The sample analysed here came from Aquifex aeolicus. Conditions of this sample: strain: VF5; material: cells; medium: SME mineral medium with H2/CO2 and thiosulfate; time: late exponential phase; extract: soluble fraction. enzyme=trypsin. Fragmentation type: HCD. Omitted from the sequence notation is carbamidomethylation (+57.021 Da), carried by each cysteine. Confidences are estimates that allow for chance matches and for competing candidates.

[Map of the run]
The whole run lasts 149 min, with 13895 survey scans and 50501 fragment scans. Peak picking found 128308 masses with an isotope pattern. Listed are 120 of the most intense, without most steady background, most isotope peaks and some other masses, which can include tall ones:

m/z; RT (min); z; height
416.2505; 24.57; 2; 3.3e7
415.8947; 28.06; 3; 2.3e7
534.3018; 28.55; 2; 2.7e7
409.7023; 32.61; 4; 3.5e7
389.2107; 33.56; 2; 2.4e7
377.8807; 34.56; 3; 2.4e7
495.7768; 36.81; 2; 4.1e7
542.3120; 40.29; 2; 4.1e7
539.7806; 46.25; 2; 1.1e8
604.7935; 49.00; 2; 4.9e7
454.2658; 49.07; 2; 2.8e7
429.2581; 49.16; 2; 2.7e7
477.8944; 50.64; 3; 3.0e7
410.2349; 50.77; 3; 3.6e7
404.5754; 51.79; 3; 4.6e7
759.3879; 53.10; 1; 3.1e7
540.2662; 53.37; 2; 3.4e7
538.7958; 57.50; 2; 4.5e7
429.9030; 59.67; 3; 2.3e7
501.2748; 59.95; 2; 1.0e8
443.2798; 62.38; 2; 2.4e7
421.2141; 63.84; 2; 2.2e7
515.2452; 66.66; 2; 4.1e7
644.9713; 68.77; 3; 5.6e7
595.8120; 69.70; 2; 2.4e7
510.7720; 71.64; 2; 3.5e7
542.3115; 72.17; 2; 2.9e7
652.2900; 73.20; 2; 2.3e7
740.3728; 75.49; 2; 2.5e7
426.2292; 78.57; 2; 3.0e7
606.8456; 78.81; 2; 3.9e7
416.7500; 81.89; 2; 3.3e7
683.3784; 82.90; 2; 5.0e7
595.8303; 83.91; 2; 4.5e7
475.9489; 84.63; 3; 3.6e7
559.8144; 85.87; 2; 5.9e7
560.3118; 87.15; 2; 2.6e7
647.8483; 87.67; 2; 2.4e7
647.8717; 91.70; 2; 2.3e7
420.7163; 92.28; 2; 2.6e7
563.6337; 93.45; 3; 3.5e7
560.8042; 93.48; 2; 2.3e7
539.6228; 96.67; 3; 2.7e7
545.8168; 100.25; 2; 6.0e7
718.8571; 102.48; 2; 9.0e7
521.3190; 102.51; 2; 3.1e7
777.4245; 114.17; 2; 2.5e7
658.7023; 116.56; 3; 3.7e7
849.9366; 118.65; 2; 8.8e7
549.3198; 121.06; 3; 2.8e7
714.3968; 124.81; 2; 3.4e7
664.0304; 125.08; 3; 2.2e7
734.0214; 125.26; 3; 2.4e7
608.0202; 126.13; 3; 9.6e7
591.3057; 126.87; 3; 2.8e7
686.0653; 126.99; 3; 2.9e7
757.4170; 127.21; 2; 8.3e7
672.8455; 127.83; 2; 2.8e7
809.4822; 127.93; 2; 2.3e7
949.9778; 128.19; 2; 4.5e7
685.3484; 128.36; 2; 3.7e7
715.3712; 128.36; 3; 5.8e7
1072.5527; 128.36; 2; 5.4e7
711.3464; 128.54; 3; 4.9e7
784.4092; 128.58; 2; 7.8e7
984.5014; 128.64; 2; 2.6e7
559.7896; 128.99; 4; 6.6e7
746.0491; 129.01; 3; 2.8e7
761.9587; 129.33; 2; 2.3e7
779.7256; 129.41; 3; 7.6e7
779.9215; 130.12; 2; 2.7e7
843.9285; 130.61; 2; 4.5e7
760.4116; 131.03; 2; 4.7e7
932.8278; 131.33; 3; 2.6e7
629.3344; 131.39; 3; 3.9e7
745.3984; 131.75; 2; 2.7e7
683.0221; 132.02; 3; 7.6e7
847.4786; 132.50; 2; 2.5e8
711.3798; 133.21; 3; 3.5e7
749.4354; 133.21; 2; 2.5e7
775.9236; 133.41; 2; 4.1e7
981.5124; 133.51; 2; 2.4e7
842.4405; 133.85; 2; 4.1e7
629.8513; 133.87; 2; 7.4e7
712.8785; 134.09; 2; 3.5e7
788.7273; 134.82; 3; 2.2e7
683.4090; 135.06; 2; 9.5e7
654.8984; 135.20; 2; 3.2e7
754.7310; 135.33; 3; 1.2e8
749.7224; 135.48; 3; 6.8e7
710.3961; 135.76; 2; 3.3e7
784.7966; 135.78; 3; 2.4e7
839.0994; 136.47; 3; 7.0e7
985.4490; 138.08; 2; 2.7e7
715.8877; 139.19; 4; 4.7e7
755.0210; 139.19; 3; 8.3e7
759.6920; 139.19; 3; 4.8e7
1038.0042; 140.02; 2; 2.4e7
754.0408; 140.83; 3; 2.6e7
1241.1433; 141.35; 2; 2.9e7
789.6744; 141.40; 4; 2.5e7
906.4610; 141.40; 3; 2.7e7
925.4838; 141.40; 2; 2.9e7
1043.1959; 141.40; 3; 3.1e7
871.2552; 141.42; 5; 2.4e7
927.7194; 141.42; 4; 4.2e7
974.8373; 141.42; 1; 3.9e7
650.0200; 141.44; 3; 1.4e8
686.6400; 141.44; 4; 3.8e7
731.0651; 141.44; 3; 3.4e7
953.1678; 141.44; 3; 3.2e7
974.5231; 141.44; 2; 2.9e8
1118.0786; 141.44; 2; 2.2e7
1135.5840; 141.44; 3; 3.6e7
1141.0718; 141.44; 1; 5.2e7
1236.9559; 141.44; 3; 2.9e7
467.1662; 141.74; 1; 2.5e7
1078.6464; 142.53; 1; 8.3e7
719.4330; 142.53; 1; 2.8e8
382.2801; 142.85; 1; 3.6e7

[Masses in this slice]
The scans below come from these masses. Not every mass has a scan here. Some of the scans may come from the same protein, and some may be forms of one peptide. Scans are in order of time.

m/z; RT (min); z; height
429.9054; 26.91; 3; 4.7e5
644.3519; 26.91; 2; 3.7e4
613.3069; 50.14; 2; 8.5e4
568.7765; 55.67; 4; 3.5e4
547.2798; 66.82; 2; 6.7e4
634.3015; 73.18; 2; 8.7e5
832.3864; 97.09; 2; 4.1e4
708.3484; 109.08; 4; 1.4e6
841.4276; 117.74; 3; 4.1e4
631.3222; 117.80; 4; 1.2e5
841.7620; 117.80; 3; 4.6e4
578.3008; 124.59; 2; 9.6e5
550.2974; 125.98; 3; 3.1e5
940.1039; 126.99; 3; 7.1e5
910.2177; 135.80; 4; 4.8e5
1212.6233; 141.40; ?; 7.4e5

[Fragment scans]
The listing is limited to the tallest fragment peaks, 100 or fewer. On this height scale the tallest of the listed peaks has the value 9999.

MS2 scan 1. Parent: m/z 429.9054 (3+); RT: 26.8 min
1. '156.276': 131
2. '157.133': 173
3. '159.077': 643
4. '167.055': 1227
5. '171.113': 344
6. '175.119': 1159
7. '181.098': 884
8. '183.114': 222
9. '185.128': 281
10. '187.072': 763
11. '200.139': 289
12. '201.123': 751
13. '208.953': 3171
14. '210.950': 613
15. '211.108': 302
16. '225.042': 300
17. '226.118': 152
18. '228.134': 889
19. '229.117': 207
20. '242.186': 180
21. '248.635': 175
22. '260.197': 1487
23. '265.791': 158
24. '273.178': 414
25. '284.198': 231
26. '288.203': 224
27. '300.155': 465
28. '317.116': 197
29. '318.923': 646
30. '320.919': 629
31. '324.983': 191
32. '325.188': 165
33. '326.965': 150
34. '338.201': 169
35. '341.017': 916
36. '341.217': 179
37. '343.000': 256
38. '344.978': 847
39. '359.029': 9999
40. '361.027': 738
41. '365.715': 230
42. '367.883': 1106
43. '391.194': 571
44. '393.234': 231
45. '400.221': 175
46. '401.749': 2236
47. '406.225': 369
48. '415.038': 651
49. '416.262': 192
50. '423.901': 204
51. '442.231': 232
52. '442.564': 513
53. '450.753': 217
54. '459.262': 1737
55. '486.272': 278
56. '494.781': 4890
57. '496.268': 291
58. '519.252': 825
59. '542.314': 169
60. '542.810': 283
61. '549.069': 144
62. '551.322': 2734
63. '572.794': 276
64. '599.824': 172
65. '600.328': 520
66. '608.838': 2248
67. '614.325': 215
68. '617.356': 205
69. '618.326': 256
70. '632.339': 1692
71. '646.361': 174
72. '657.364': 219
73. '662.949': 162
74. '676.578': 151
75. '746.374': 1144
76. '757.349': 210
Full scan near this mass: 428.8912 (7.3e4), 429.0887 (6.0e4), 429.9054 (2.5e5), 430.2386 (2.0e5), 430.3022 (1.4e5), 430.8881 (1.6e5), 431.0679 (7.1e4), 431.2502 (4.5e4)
Possible peptides:
* ADLADKETLRR, probability 99%
Source protein: UDP-glucose 4-epimerase (galE, O67164)
Fragment matches: a2 = 159.077 | y1 = 175.119 | b2 = 187.072 | y4++ = 273.178 | b3 = 300.155 | y9+++ = 367.883 | y6-NH3++ = 393.234 | y6++ = 401.749 | y10+++ = 406.225 | precursor-H2O+++ = 423.901 | y7-NH3++ = 450.753 | y7++ = 459.262 | y8-NH3++ = 486.272 | y8++ = 494.781 | y9-H2O++ = 542.314 | y9-NH3++ = 542.810 | y9++ = 551.322 | y10-NH3++ = 600.328 | y10++ = 608.838 | y5-NH3 = 657.364

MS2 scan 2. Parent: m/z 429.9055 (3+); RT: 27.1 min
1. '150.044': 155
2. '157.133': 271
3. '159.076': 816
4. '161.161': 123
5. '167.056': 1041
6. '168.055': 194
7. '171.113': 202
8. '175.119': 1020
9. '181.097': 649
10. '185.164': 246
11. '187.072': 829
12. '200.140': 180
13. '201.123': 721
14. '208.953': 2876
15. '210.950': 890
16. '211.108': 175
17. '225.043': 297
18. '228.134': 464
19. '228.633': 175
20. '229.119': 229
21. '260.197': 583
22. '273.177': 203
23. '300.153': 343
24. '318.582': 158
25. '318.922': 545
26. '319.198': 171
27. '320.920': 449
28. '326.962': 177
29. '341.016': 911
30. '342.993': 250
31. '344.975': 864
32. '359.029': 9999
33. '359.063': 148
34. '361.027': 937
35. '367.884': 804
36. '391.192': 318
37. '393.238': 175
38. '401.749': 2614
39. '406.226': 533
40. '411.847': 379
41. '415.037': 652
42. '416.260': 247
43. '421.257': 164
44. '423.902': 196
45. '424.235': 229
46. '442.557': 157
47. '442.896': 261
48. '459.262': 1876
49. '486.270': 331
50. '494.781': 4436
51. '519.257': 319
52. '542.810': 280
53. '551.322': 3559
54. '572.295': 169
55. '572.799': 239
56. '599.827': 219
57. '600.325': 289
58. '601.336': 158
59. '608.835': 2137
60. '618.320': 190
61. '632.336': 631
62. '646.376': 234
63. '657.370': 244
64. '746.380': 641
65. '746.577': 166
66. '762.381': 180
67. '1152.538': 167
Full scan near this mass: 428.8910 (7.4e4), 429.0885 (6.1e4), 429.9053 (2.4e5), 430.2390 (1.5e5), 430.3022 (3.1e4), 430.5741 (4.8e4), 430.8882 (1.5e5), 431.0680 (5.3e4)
The same precursor as scan 1 and at about the same time. Recurring here: that scan's y4++, y6++, y7++, y8++, y9++, y9+++, y10++ and y10+++.
Possible peptides:
* ADLADKETLRR, probability 99%
Source protein: UDP-glucose 4-epimerase (galE, O67164)
Fragment matches: a2 = 159.076 | y1 = 175.119 | b2 = 187.072 | y4++ = 273.177 | b3 = 300.153 | y9+++ = 367.884 | y6-NH3++ = 393.238 | y6++ = 401.749 | y10+++ = 406.226 | precursor-H2O+++ = 423.902 | precursor-NH3+++ = 424.235 | y7++ = 459.262 | y8-NH3++ = 486.270 | y8++ = 494.781 | y9-NH3++ = 542.810 | y9++ = 551.322 | y10-H2O++ = 599.827 | y10-NH3++ = 600.325 | y10++ = 608.835 | y5-NH3 = 657.370

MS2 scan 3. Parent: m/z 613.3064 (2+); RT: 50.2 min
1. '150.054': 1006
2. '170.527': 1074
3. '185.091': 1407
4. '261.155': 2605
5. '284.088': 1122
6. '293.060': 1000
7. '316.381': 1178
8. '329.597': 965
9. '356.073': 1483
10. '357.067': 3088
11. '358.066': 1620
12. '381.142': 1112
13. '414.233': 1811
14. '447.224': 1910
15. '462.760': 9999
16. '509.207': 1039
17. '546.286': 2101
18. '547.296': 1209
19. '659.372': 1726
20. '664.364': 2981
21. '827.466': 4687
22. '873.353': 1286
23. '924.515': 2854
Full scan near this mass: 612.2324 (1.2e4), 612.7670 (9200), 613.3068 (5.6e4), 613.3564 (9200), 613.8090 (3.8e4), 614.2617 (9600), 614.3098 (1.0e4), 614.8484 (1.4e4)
Possible peptides:
* EGDPPALVADNK, probability 99%
Source protein: UDP-glucose 4-epimerase (galE, O67164)
Fragment matches: y2 = 261.155 | b3-H2O = 284.088 | b4-H2O = 381.142 | y8++ = 414.233 | y4 = 447.224 | y9++ = 462.760 | y5 = 546.286 | y6 = 659.372 | y8 = 827.466 | y9 = 924.515

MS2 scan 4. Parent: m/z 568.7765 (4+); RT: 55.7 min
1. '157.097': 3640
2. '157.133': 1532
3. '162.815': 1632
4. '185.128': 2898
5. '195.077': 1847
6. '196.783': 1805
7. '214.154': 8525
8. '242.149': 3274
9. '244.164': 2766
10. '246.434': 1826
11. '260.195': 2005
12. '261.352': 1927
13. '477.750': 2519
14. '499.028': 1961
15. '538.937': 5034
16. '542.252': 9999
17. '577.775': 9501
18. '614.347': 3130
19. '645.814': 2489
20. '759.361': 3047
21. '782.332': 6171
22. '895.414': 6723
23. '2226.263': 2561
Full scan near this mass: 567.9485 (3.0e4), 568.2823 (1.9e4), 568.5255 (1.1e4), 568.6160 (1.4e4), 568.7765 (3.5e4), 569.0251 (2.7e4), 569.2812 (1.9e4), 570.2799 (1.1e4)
Possible peptides:
* GYREPSHAGQAYPENPQELK with an M+1 precursor, probability 90%
Source protein: MEMO1 family protein aq_1336 (aq_1336, O67355)
Fragment matches: y2 = 260.195 | y8++ = 477.750 | b10++ = 542.252 | b11++ = 577.775 | y5 = 614.347

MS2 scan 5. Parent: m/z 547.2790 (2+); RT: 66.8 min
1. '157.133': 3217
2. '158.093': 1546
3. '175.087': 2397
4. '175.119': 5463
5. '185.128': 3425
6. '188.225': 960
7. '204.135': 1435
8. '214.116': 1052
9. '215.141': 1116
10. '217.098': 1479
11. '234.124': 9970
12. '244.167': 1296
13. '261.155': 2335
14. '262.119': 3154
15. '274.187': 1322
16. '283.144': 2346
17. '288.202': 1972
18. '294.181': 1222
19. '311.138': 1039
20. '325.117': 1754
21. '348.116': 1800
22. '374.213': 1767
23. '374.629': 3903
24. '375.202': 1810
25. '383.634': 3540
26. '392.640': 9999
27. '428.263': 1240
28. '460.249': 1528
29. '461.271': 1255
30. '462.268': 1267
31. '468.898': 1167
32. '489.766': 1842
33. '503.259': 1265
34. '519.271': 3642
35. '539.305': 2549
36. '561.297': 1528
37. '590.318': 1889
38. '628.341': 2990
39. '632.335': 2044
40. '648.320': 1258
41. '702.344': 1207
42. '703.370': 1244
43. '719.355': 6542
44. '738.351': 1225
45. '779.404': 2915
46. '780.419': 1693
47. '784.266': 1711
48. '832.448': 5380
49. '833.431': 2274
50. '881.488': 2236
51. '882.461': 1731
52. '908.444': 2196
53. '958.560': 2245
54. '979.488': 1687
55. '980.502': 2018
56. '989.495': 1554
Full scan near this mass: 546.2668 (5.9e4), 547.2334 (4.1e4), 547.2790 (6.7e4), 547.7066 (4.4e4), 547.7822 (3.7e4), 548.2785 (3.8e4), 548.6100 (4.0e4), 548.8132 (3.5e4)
Possible peptides:
* NFIEETVNK, probability 99%
Source protein: MEMO1 family protein aq_1336 (aq_1336, O67355)
Fragment matches: a2 = 234.124 | y2 = 261.155 | b2 = 262.119 | b3 = 375.202 | y4 = 461.271 | y5 = 590.318 | y6 = 719.355 | y7 = 832.448
Apparently also in the isolation window: KVAYYPGCSLEGAAR, charge 3, m/z 547.94; its peaks: y1 = 175.119 | y4 = 374.213 | b4 = 462.268 | y5 = 503.259 | y7 = 703.370 | b7 = 779.404

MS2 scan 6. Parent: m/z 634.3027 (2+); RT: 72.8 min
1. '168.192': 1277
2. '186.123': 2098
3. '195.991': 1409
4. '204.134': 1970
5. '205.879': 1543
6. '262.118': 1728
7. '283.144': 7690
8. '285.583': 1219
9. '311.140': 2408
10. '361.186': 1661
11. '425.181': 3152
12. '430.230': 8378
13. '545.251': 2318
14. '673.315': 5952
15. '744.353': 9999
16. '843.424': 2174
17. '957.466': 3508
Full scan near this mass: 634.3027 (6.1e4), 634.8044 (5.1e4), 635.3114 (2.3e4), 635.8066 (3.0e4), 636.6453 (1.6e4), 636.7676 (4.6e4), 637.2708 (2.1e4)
Possible peptides:
* YFNVAGADPEGK, probability 99%
Source protein: UDP-glucose 4-epimerase (galE, O67164)
Fragment matches: y2-H2O = 186.123 | y2 = 204.134 | int(FN) = 262.118 | a2 = 283.144 | b2 = 311.140 | int(FNV) = 361.186 | b3 = 425.181 | y4 = 430.230 | y7 = 673.315 | y8 = 744.353 | y9 = 843.424 | y10 = 957.466

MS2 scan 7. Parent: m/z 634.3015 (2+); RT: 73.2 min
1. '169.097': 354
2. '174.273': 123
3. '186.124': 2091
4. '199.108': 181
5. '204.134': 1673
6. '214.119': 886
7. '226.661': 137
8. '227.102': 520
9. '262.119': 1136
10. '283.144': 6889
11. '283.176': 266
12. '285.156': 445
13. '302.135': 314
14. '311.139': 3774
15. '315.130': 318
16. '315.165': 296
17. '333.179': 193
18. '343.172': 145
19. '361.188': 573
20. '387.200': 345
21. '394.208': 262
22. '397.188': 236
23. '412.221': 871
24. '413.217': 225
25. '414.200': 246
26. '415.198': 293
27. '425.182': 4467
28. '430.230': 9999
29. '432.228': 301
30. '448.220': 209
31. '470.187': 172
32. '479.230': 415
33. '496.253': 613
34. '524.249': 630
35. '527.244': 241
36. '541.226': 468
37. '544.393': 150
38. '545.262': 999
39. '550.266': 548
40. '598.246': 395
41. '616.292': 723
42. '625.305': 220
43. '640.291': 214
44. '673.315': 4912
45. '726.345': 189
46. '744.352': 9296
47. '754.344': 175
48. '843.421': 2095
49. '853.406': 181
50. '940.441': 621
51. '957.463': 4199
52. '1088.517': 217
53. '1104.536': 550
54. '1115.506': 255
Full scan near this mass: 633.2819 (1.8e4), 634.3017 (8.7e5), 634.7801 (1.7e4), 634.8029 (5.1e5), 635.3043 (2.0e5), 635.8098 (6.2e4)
The same precursor as scan 6 and at about the same time. Recurring here: that scan's b2, b3, y2, y4, y7, y8, y9 and y10.
Possible peptides:
* YFNVAGADPEGK, probability 99%
Source protein: UDP-glucose 4-epimerase (galE, O67164)
Fragment matches: y2-H2O = 186.124 | int(PE-CO) = 199.108 | y2 = 204.134 | int(NV) = 214.119 | int(PE) = 227.102 | int(FN) = 262.119 | a2 = 283.144 | int(NVA) = 285.156 | b2 = 311.139 | int(AGAD) = 315.130 | y3-H2O = 315.165 | y3 = 333.179 | int(FNV) = 361.188 | a3 = 397.188 | y4-H2O = 412.221 | b3 = 425.182 | y4 = 430.230 | int(FNVA) = 432.228 | a4 = 496.253 | b4 = 524.249 | y5-H2O = 527.244 | y5 = 545.262 | y6 = 616.292 | y7 = 673.315 | y8-H2O = 726.345 | y8 = 744.352 | y9 = 843.421 | y10-NH3 = 940.441 | y10 = 957.463 | y11 = 1104.536

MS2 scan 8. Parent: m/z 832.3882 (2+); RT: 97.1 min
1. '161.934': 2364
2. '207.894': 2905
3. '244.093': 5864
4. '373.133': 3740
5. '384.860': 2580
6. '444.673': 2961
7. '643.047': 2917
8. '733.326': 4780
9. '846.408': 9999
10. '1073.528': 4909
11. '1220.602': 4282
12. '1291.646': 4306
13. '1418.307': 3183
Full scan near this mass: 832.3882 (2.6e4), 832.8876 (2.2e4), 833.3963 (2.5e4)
Possible peptides:
* NEEAFNLLQSDNNR, probability 90%
Source protein: MEMO1 family protein aq_1336 (aq_1336, O67355)
Fragment matches: b2 = 244.093 | b3 = 373.133 | y6 = 733.326 | y7 = 846.408 | y9 = 1073.528 | y10 = 1220.602 | y11 = 1291.646

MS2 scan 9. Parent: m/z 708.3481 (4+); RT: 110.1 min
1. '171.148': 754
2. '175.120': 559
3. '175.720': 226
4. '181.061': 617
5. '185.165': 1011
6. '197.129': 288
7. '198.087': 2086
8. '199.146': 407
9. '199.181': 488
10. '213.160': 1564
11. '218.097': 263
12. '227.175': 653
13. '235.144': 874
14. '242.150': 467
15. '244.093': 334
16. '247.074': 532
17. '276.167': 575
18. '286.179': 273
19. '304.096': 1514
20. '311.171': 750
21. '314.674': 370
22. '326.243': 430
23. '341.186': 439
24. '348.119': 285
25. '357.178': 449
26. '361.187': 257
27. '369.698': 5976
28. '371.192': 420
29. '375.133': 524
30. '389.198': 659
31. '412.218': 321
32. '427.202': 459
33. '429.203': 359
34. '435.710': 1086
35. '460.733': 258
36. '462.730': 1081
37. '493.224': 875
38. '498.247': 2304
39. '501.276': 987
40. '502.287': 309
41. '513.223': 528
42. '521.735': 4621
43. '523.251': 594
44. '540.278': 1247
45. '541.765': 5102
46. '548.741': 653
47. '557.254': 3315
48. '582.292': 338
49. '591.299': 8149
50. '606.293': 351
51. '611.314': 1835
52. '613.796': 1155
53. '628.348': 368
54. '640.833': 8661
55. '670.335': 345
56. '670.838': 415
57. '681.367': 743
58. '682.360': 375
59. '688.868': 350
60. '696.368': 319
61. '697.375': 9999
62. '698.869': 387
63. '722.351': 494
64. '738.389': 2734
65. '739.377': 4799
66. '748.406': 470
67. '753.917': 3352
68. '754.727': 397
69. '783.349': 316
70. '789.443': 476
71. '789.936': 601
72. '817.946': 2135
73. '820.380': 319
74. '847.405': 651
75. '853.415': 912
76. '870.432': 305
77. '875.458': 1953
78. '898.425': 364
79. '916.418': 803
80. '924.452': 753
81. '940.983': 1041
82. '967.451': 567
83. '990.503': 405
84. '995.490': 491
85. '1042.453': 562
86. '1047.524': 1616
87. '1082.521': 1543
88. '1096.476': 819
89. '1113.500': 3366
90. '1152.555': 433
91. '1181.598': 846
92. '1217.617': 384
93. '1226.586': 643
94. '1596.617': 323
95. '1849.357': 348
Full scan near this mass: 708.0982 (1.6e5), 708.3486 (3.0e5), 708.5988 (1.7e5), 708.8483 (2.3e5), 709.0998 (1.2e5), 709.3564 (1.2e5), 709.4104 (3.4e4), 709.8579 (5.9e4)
Possible peptides: no reliable match

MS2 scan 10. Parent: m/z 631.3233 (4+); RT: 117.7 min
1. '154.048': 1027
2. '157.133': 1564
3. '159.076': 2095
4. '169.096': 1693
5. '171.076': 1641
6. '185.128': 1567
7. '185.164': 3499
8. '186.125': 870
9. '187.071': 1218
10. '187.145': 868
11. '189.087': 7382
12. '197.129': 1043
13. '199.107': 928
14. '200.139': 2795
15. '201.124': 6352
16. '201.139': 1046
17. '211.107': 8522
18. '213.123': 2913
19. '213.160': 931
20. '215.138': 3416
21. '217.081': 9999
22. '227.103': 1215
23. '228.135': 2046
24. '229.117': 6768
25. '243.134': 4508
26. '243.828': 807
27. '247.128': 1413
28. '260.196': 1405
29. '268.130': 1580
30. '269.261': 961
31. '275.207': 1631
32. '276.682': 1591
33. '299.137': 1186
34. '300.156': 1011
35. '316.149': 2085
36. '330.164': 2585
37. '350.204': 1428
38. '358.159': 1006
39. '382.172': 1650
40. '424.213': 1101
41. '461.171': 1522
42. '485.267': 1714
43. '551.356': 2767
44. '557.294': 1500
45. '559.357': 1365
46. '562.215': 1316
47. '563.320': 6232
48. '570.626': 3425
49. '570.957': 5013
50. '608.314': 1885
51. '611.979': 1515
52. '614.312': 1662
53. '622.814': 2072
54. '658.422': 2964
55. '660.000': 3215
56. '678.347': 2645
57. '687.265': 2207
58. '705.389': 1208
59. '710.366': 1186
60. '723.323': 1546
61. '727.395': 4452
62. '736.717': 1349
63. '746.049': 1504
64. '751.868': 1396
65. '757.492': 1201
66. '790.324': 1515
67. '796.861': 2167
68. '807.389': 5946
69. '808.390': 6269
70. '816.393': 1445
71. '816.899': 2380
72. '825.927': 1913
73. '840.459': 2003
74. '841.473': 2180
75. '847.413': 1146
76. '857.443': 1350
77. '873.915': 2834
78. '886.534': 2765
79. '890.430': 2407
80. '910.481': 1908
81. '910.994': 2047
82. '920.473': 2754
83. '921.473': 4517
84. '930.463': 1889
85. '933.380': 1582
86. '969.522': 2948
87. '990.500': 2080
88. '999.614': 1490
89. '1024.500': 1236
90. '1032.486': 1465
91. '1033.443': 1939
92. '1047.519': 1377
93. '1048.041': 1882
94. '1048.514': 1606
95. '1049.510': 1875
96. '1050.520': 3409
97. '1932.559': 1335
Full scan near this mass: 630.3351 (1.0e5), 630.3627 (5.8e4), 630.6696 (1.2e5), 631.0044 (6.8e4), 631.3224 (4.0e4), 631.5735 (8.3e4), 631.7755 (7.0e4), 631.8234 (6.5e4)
Possible peptides:
* SEVLNCGYGHGYSVLEVVNAVKK, probability 99%
Source protein: UDP-glucose 4-epimerase (galE, O67164)
Fragment matches: a2 = 189.087 | b2 = 217.081 | y2 = 275.207 | b3 = 316.149 | y5 = 559.357 | y6 = 658.422 | y7 = 757.492 | y8 = 886.534 | y17++ = 910.481 | y18++ = 990.500 | y9 = 999.614 | y19++ = 1047.519
Apparently also in the isolation window: LGKEEGILELEDPATFK, charge 3, m/z 630.33; its peaks: b5 = 557.294 | y5 = 563.320 | b6 = 614.312 | y6 = 678.347 | b7 = 727.395 | y7 = 807.389 | y8 = 920.473 | b9 = 969.522 | y9 = 1049.510

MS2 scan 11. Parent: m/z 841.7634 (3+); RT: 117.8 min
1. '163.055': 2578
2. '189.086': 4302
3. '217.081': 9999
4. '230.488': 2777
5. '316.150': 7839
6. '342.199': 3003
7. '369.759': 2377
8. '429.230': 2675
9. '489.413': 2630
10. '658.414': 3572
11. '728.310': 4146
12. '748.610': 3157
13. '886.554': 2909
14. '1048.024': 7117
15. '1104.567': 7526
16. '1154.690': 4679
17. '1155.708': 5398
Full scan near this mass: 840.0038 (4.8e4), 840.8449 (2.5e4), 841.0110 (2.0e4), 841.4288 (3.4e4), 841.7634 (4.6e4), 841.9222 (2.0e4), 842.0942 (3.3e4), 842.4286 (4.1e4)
Possible peptides:
* SEVLNCGYGHGYSVLEVVNAVKK with an M+1 precursor, probability 40%
* SEVLN[Deamidated]CGYGHGYSVLEVVNAVKK, probability 15%
Source protein: UDP-glucose 4-epimerase (galE, O67164), if the peptide is right
Fragment matches under the best match: a2 = 189.086 | b2 = 217.081 | b3 = 316.150 | b4 = 429.230 | y6 = 658.414

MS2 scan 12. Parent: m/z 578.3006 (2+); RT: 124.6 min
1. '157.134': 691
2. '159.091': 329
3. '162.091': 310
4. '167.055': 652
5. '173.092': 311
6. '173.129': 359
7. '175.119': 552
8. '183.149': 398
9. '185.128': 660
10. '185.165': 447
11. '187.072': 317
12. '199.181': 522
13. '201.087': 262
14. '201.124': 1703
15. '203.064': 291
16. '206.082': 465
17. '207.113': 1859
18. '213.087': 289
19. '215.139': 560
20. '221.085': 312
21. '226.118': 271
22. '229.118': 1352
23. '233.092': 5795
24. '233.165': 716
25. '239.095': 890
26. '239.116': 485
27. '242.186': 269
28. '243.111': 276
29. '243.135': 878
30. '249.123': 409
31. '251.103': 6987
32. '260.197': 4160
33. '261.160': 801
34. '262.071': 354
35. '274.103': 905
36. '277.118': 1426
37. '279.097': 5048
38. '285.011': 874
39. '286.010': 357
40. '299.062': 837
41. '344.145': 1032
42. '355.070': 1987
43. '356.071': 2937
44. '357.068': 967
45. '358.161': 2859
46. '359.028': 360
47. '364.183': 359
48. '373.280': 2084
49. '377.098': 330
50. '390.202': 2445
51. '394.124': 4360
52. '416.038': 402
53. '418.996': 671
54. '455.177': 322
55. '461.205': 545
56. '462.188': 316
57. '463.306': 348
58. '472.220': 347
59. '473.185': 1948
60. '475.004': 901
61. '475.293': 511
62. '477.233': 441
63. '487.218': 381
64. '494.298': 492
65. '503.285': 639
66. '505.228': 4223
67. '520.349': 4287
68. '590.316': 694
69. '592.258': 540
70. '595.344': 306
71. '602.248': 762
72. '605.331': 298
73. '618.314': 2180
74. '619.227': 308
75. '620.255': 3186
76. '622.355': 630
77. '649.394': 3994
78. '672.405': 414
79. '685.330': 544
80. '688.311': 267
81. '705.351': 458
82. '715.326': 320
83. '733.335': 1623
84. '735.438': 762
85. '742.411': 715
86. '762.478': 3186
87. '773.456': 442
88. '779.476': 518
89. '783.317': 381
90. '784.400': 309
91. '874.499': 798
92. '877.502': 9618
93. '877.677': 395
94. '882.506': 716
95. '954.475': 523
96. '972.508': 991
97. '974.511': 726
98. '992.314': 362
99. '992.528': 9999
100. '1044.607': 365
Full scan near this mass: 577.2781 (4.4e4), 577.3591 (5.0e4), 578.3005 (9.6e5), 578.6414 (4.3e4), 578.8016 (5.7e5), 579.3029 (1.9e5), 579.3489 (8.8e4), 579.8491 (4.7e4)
Possible peptides:
* YDDLEFIIK, probability 99%
Source protein: UDP-glucose 4-epimerase (galE, O67164)
Fragment matches: int(DL-CO) = 201.124 | int(LE-CO) = 215.139 | int(DL) = 229.118 | int(FI-CO) = 233.165 | y2-H2O = 242.186 | int(LE) = 243.135 | int(EF-CO) = 249.123 | a2 = 251.103 | y2 = 260.197 | int(FI) = 261.160 | int(EF) = 277.118 | b2 = 279.097 | int(DDL) = 344.145 | int(DLE) = 358.161 | y3 = 373.280 | int(LEF) = 390.202 | b3 = 394.124 | int(DDLE) = 473.185 | int(LEFI) = 503.285 | int(DLEF) = 505.228 | y4 = 520.349 | y5 = 649.394 | y6 = 762.478 | b6 = 783.317 | y7 = 877.502 | y8-H2O = 974.511 | y8 = 992.528

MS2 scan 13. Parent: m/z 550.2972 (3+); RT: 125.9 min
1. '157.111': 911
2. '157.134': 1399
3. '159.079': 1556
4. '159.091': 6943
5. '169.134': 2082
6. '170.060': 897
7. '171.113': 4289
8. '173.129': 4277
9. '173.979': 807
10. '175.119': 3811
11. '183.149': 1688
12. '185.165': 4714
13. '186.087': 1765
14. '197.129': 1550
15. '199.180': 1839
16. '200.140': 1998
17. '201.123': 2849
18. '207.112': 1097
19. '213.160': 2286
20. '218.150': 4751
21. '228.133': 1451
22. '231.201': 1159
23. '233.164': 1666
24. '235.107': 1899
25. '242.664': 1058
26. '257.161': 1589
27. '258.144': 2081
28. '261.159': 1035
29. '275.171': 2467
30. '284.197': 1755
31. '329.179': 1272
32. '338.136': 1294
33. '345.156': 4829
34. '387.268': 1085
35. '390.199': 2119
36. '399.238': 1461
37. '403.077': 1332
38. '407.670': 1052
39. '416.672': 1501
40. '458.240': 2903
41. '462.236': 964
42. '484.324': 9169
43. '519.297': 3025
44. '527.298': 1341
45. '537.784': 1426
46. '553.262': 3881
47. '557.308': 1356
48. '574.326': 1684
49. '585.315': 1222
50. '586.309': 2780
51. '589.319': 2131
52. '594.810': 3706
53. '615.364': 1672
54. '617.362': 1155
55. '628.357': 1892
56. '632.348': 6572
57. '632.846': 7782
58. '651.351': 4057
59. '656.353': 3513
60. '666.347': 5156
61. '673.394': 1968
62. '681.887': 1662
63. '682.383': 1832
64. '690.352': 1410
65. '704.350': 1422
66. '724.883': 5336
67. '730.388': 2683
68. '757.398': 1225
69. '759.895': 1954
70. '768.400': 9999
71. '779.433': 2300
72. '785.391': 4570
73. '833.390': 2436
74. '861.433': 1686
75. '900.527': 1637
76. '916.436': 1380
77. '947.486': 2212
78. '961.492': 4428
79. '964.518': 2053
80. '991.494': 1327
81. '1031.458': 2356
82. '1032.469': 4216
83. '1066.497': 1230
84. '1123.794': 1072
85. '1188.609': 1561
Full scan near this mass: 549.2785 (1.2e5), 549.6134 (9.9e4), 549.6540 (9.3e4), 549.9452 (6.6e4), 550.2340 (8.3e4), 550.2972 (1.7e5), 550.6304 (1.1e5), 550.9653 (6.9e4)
Possible peptides:
* ISFLNLKEDLEEAK, probability 99%
Source protein: Thioredoxin domain-containing protein (aq_1669, O67585)
Fragment matches: a2 = 173.129 | y2-H2O = 200.140 | b2 = 201.123 | y2 = 218.150 | y3-H2O = 329.179 | int(SFLN) = 462.236 | y9++ = 537.784 | b5-H2O = 557.308 | y5 = 589.319 | y10++ = 594.810 | y11++ = 651.351 | y6 = 704.350 | y12++ = 724.883 | y13-NH3++ = 759.895 | y13++ = 768.400 | y7 = 833.390 | y8 = 961.492 | y10 = 1188.609
Apparently also in the isolation window: RIEWAEMDMPVLR, charge 3, m/z 549.28; its peaks: y1 = 175.119 | y3 = 387.268 | b3 = 399.238 | y4 = 484.324 | b4 = 585.315 | y5 = 615.364 | b5 = 656.353 | y6 = 730.388 | b6 = 785.391 | y7 = 861.433 | b7 = 916.436 | b8 = 1031.458

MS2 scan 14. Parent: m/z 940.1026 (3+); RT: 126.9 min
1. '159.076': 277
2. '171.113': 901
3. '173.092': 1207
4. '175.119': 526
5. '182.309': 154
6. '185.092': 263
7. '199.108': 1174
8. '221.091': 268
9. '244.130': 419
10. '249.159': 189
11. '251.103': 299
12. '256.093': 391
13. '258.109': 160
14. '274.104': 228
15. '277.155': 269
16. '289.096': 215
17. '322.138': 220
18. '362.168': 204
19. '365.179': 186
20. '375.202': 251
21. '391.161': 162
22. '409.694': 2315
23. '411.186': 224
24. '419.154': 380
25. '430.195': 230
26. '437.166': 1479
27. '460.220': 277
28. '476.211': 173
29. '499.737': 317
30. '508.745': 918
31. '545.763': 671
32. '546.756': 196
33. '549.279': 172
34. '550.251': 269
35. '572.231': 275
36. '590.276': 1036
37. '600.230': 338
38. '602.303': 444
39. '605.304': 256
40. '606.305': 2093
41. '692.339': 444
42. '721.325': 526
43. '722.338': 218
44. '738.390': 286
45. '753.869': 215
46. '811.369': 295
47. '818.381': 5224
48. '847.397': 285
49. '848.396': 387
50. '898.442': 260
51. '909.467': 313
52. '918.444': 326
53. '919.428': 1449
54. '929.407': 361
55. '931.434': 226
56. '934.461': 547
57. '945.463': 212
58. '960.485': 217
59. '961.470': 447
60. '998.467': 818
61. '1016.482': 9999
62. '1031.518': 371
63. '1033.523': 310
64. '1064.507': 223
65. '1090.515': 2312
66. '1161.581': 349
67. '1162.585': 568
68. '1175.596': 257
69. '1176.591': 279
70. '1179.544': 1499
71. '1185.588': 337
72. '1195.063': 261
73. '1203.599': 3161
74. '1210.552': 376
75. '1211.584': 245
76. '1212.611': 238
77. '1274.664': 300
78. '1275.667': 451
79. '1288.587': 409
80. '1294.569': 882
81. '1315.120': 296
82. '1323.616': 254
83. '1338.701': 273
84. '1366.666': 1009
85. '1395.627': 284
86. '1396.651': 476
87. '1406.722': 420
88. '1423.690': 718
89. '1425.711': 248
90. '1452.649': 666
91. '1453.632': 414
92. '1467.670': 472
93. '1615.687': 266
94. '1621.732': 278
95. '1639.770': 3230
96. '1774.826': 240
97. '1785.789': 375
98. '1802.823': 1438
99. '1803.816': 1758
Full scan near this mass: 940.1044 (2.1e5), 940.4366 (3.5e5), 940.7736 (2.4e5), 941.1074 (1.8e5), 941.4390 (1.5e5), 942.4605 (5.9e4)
Possible peptides:
* TAAGEFDRLEIYGTDYPTPDGTCIR, probability 99%
Source protein: UDP-glucose 4-epimerase (galE, O67164)
Fragment matches: int(GT) = 159.076 | int(PT-CO) = 171.113 | b2 = 173.092 | y1 = 175.119 | int(PT) = 199.108 | int(YG) = 221.091 | b3 = 244.130 | int(IY-CO) = 249.159 | int(GTD-H2O) = 256.093 | int(AGE) = 258.109 | int(GTD) = 274.104 | int(IY) = 277.155 | int(YGT) = 322.138 | int(YPT) = 362.168 | y7++ = 409.694 | int(PTPD) = 411.186 | b5 = 430.195 | int(YGTD) = 437.166 | y8++ = 460.220 | y9-H2O++ = 499.737 | y9++ = 508.745 | b10++ = 545.763 | y4 = 549.279 | y10++ = 590.276 | b11++ = 602.303 | y5 = 606.305 | y6 = 721.325 | b14-H2O++ = 753.869 | b15-H2O++ = 811.369 | y7 = 818.381 | b8 = 848.396 | y8 = 919.428 | y16++ = 929.407 | b9 = 961.470 | y9-H2O = 998.467 | y9 = 1016.482 | b10 = 1090.515 | y10 = 1179.544 | b11-H2O = 1185.588 | y20++ = 1195.063 | b11 = 1203.599 | y11 = 1294.569 | y23-NH3++ = 1315.120 | y23++ = 1323.616 | b12 = 1366.666 | y12 = 1395.627 | b13 = 1423.690 | y13 = 1452.649 | y14 = 1615.687 | b15-H2O = 1621.732 | b15 = 1639.770 | a16 = 1774.826 | b16-NH3 = 1785.789 | b16 = 1802.823 | b16 isotope = 1803.816
Apparently also in the isolation window: SPYQEIQVIESPEFGR, charge 2, m/z 939.96; its peaks: b2 = 185.092 | b4 = 476.211 | y5 = 605.304 | y6 = 692.339 | y8 = 934.461 | b8 = 945.463

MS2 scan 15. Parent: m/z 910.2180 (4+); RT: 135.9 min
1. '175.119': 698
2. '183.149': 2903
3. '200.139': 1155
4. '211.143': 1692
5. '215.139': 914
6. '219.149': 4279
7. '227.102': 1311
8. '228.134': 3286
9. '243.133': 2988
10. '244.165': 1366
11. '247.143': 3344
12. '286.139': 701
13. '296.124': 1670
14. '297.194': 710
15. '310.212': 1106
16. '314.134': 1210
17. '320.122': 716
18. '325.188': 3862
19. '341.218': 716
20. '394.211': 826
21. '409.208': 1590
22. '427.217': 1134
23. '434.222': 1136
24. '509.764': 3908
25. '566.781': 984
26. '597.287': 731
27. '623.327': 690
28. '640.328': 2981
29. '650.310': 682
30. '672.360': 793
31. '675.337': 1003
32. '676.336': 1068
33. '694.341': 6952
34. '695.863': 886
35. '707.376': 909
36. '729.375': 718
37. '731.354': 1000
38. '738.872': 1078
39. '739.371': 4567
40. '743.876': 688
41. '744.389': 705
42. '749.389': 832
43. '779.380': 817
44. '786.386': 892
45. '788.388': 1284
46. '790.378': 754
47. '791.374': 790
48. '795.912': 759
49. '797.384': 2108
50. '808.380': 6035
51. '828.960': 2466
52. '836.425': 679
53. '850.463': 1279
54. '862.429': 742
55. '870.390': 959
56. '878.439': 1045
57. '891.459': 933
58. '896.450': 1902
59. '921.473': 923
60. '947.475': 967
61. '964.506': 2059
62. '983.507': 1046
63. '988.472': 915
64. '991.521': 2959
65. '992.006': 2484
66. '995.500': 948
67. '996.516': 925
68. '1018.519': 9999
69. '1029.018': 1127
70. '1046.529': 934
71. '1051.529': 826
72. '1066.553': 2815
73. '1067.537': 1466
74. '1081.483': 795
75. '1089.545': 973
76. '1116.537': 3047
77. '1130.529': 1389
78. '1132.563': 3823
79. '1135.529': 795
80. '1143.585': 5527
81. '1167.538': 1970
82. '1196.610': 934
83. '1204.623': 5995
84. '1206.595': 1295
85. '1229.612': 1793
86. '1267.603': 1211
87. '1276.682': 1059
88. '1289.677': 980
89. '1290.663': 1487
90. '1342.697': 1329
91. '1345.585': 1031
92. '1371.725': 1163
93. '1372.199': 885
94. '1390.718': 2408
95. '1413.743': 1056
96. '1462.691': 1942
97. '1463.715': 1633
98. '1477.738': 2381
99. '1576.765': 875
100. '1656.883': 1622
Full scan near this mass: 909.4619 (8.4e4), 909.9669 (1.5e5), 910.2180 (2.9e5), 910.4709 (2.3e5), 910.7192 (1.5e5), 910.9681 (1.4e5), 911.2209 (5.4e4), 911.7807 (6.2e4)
Possible peptides:
* FVFSSSAAVYGIPESIPVKEDAPLNPINPYGETK with an M+1 precursor, probability 99%
Source protein: UDP-glucose 4-epimerase (galE, O67164)
Fragment matches: int(IP-CO) = 183.149 | int(LN-CO) = 200.139 | int(IP) = 211.143 | a2 = 219.149 | int(PE) = 227.102 | int(LN) = 228.134 | b2 = 247.143 | int(PES-H2O) = 296.124 | int(IPV) = 310.212 | int(PES) = 314.134 | int(PLN) = 325.188 | b3 = 394.211 | int(IPES) = 427.217 | y4 = 434.222 | y9++ = 509.764 | y10++ = 566.781 | y5 = 597.287 | y11++ = 623.327 | int(PVKEDA) = 640.328 | y6-H2O = 676.336 | y6 = 694.341 | y13++ = 707.376 | b8-H2O = 779.380 | y7-H2O = 790.378 | y7-H2O isotope = 791.374 | b8 = 797.384 | y7 = 808.380 | b9-H2O = 878.439 | b9 = 896.450 | y8 = 921.473 | y18++ = 991.521 | y9 = 1018.519 | b20-NH3++ = 1046.529 | b11 = 1116.537 | y10 = 1132.563 | b23++ = 1196.610 | y22++ = 1204.623 | b12 = 1229.612 | y24++ = 1289.677 | y12 = 1342.697 | y13 = 1413.743

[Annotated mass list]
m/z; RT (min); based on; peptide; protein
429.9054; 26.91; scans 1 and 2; ADLADKETLRR; galE
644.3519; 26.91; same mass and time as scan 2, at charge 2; ADLADKETLRR; galE
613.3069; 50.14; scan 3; EGDPPALVADNK; galE
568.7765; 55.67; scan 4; GYREPSHAGQAYPENPQELK with an M+1 precursor; aq_1336
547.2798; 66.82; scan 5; NFIEETVNK; aq_1336
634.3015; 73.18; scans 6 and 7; YFNVAGADPEGK; galE
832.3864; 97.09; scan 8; NEEAFNLLQSDNNR; aq_1336
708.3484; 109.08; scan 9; not assigned; -
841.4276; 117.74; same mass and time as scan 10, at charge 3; SEVLNCGYGHGYSVLEVVNAVKK; galE
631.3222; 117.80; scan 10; SEVLNCGYGHGYSVLEVVNAVKK; galE
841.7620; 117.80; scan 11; SEVLNCGYGHGYSVLEVVNAVKK with an M+1 precursor (only a guess); galE, if the peptide is right
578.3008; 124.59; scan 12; YDDLEFIIK; galE
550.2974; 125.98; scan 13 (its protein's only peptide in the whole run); ISFLNLKEDLEEAK; Thioredoxin domain-containing protein (O67585) (rests on one peptide)
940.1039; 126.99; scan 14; TAAGEFDRLEIYGTDYPTPDGTCIR; galE
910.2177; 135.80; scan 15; FVFSSSAAVYGIPESIPVKEDAPLNPINPYGETK with an M+1 precursor; galE
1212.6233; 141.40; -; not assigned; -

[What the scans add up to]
- Scans 1, 2, 3, 6, 7, 10, 12, 14 and 15: 7 peptides of UDP-glucose 4-epimerase (galE, O67164). These scans cover residues 50-60, 112-145, 169-180, 198-222, 247-269, 284-295 and 307-315 of its 327 residues. Scan 11 may belong here too.
- Scans 4, 5 and 8: 3 peptides of MEMO1 family protein aq_1336 (aq_1336, O67355). These scans cover residues 101-129 and 312-325 of its 374 residues.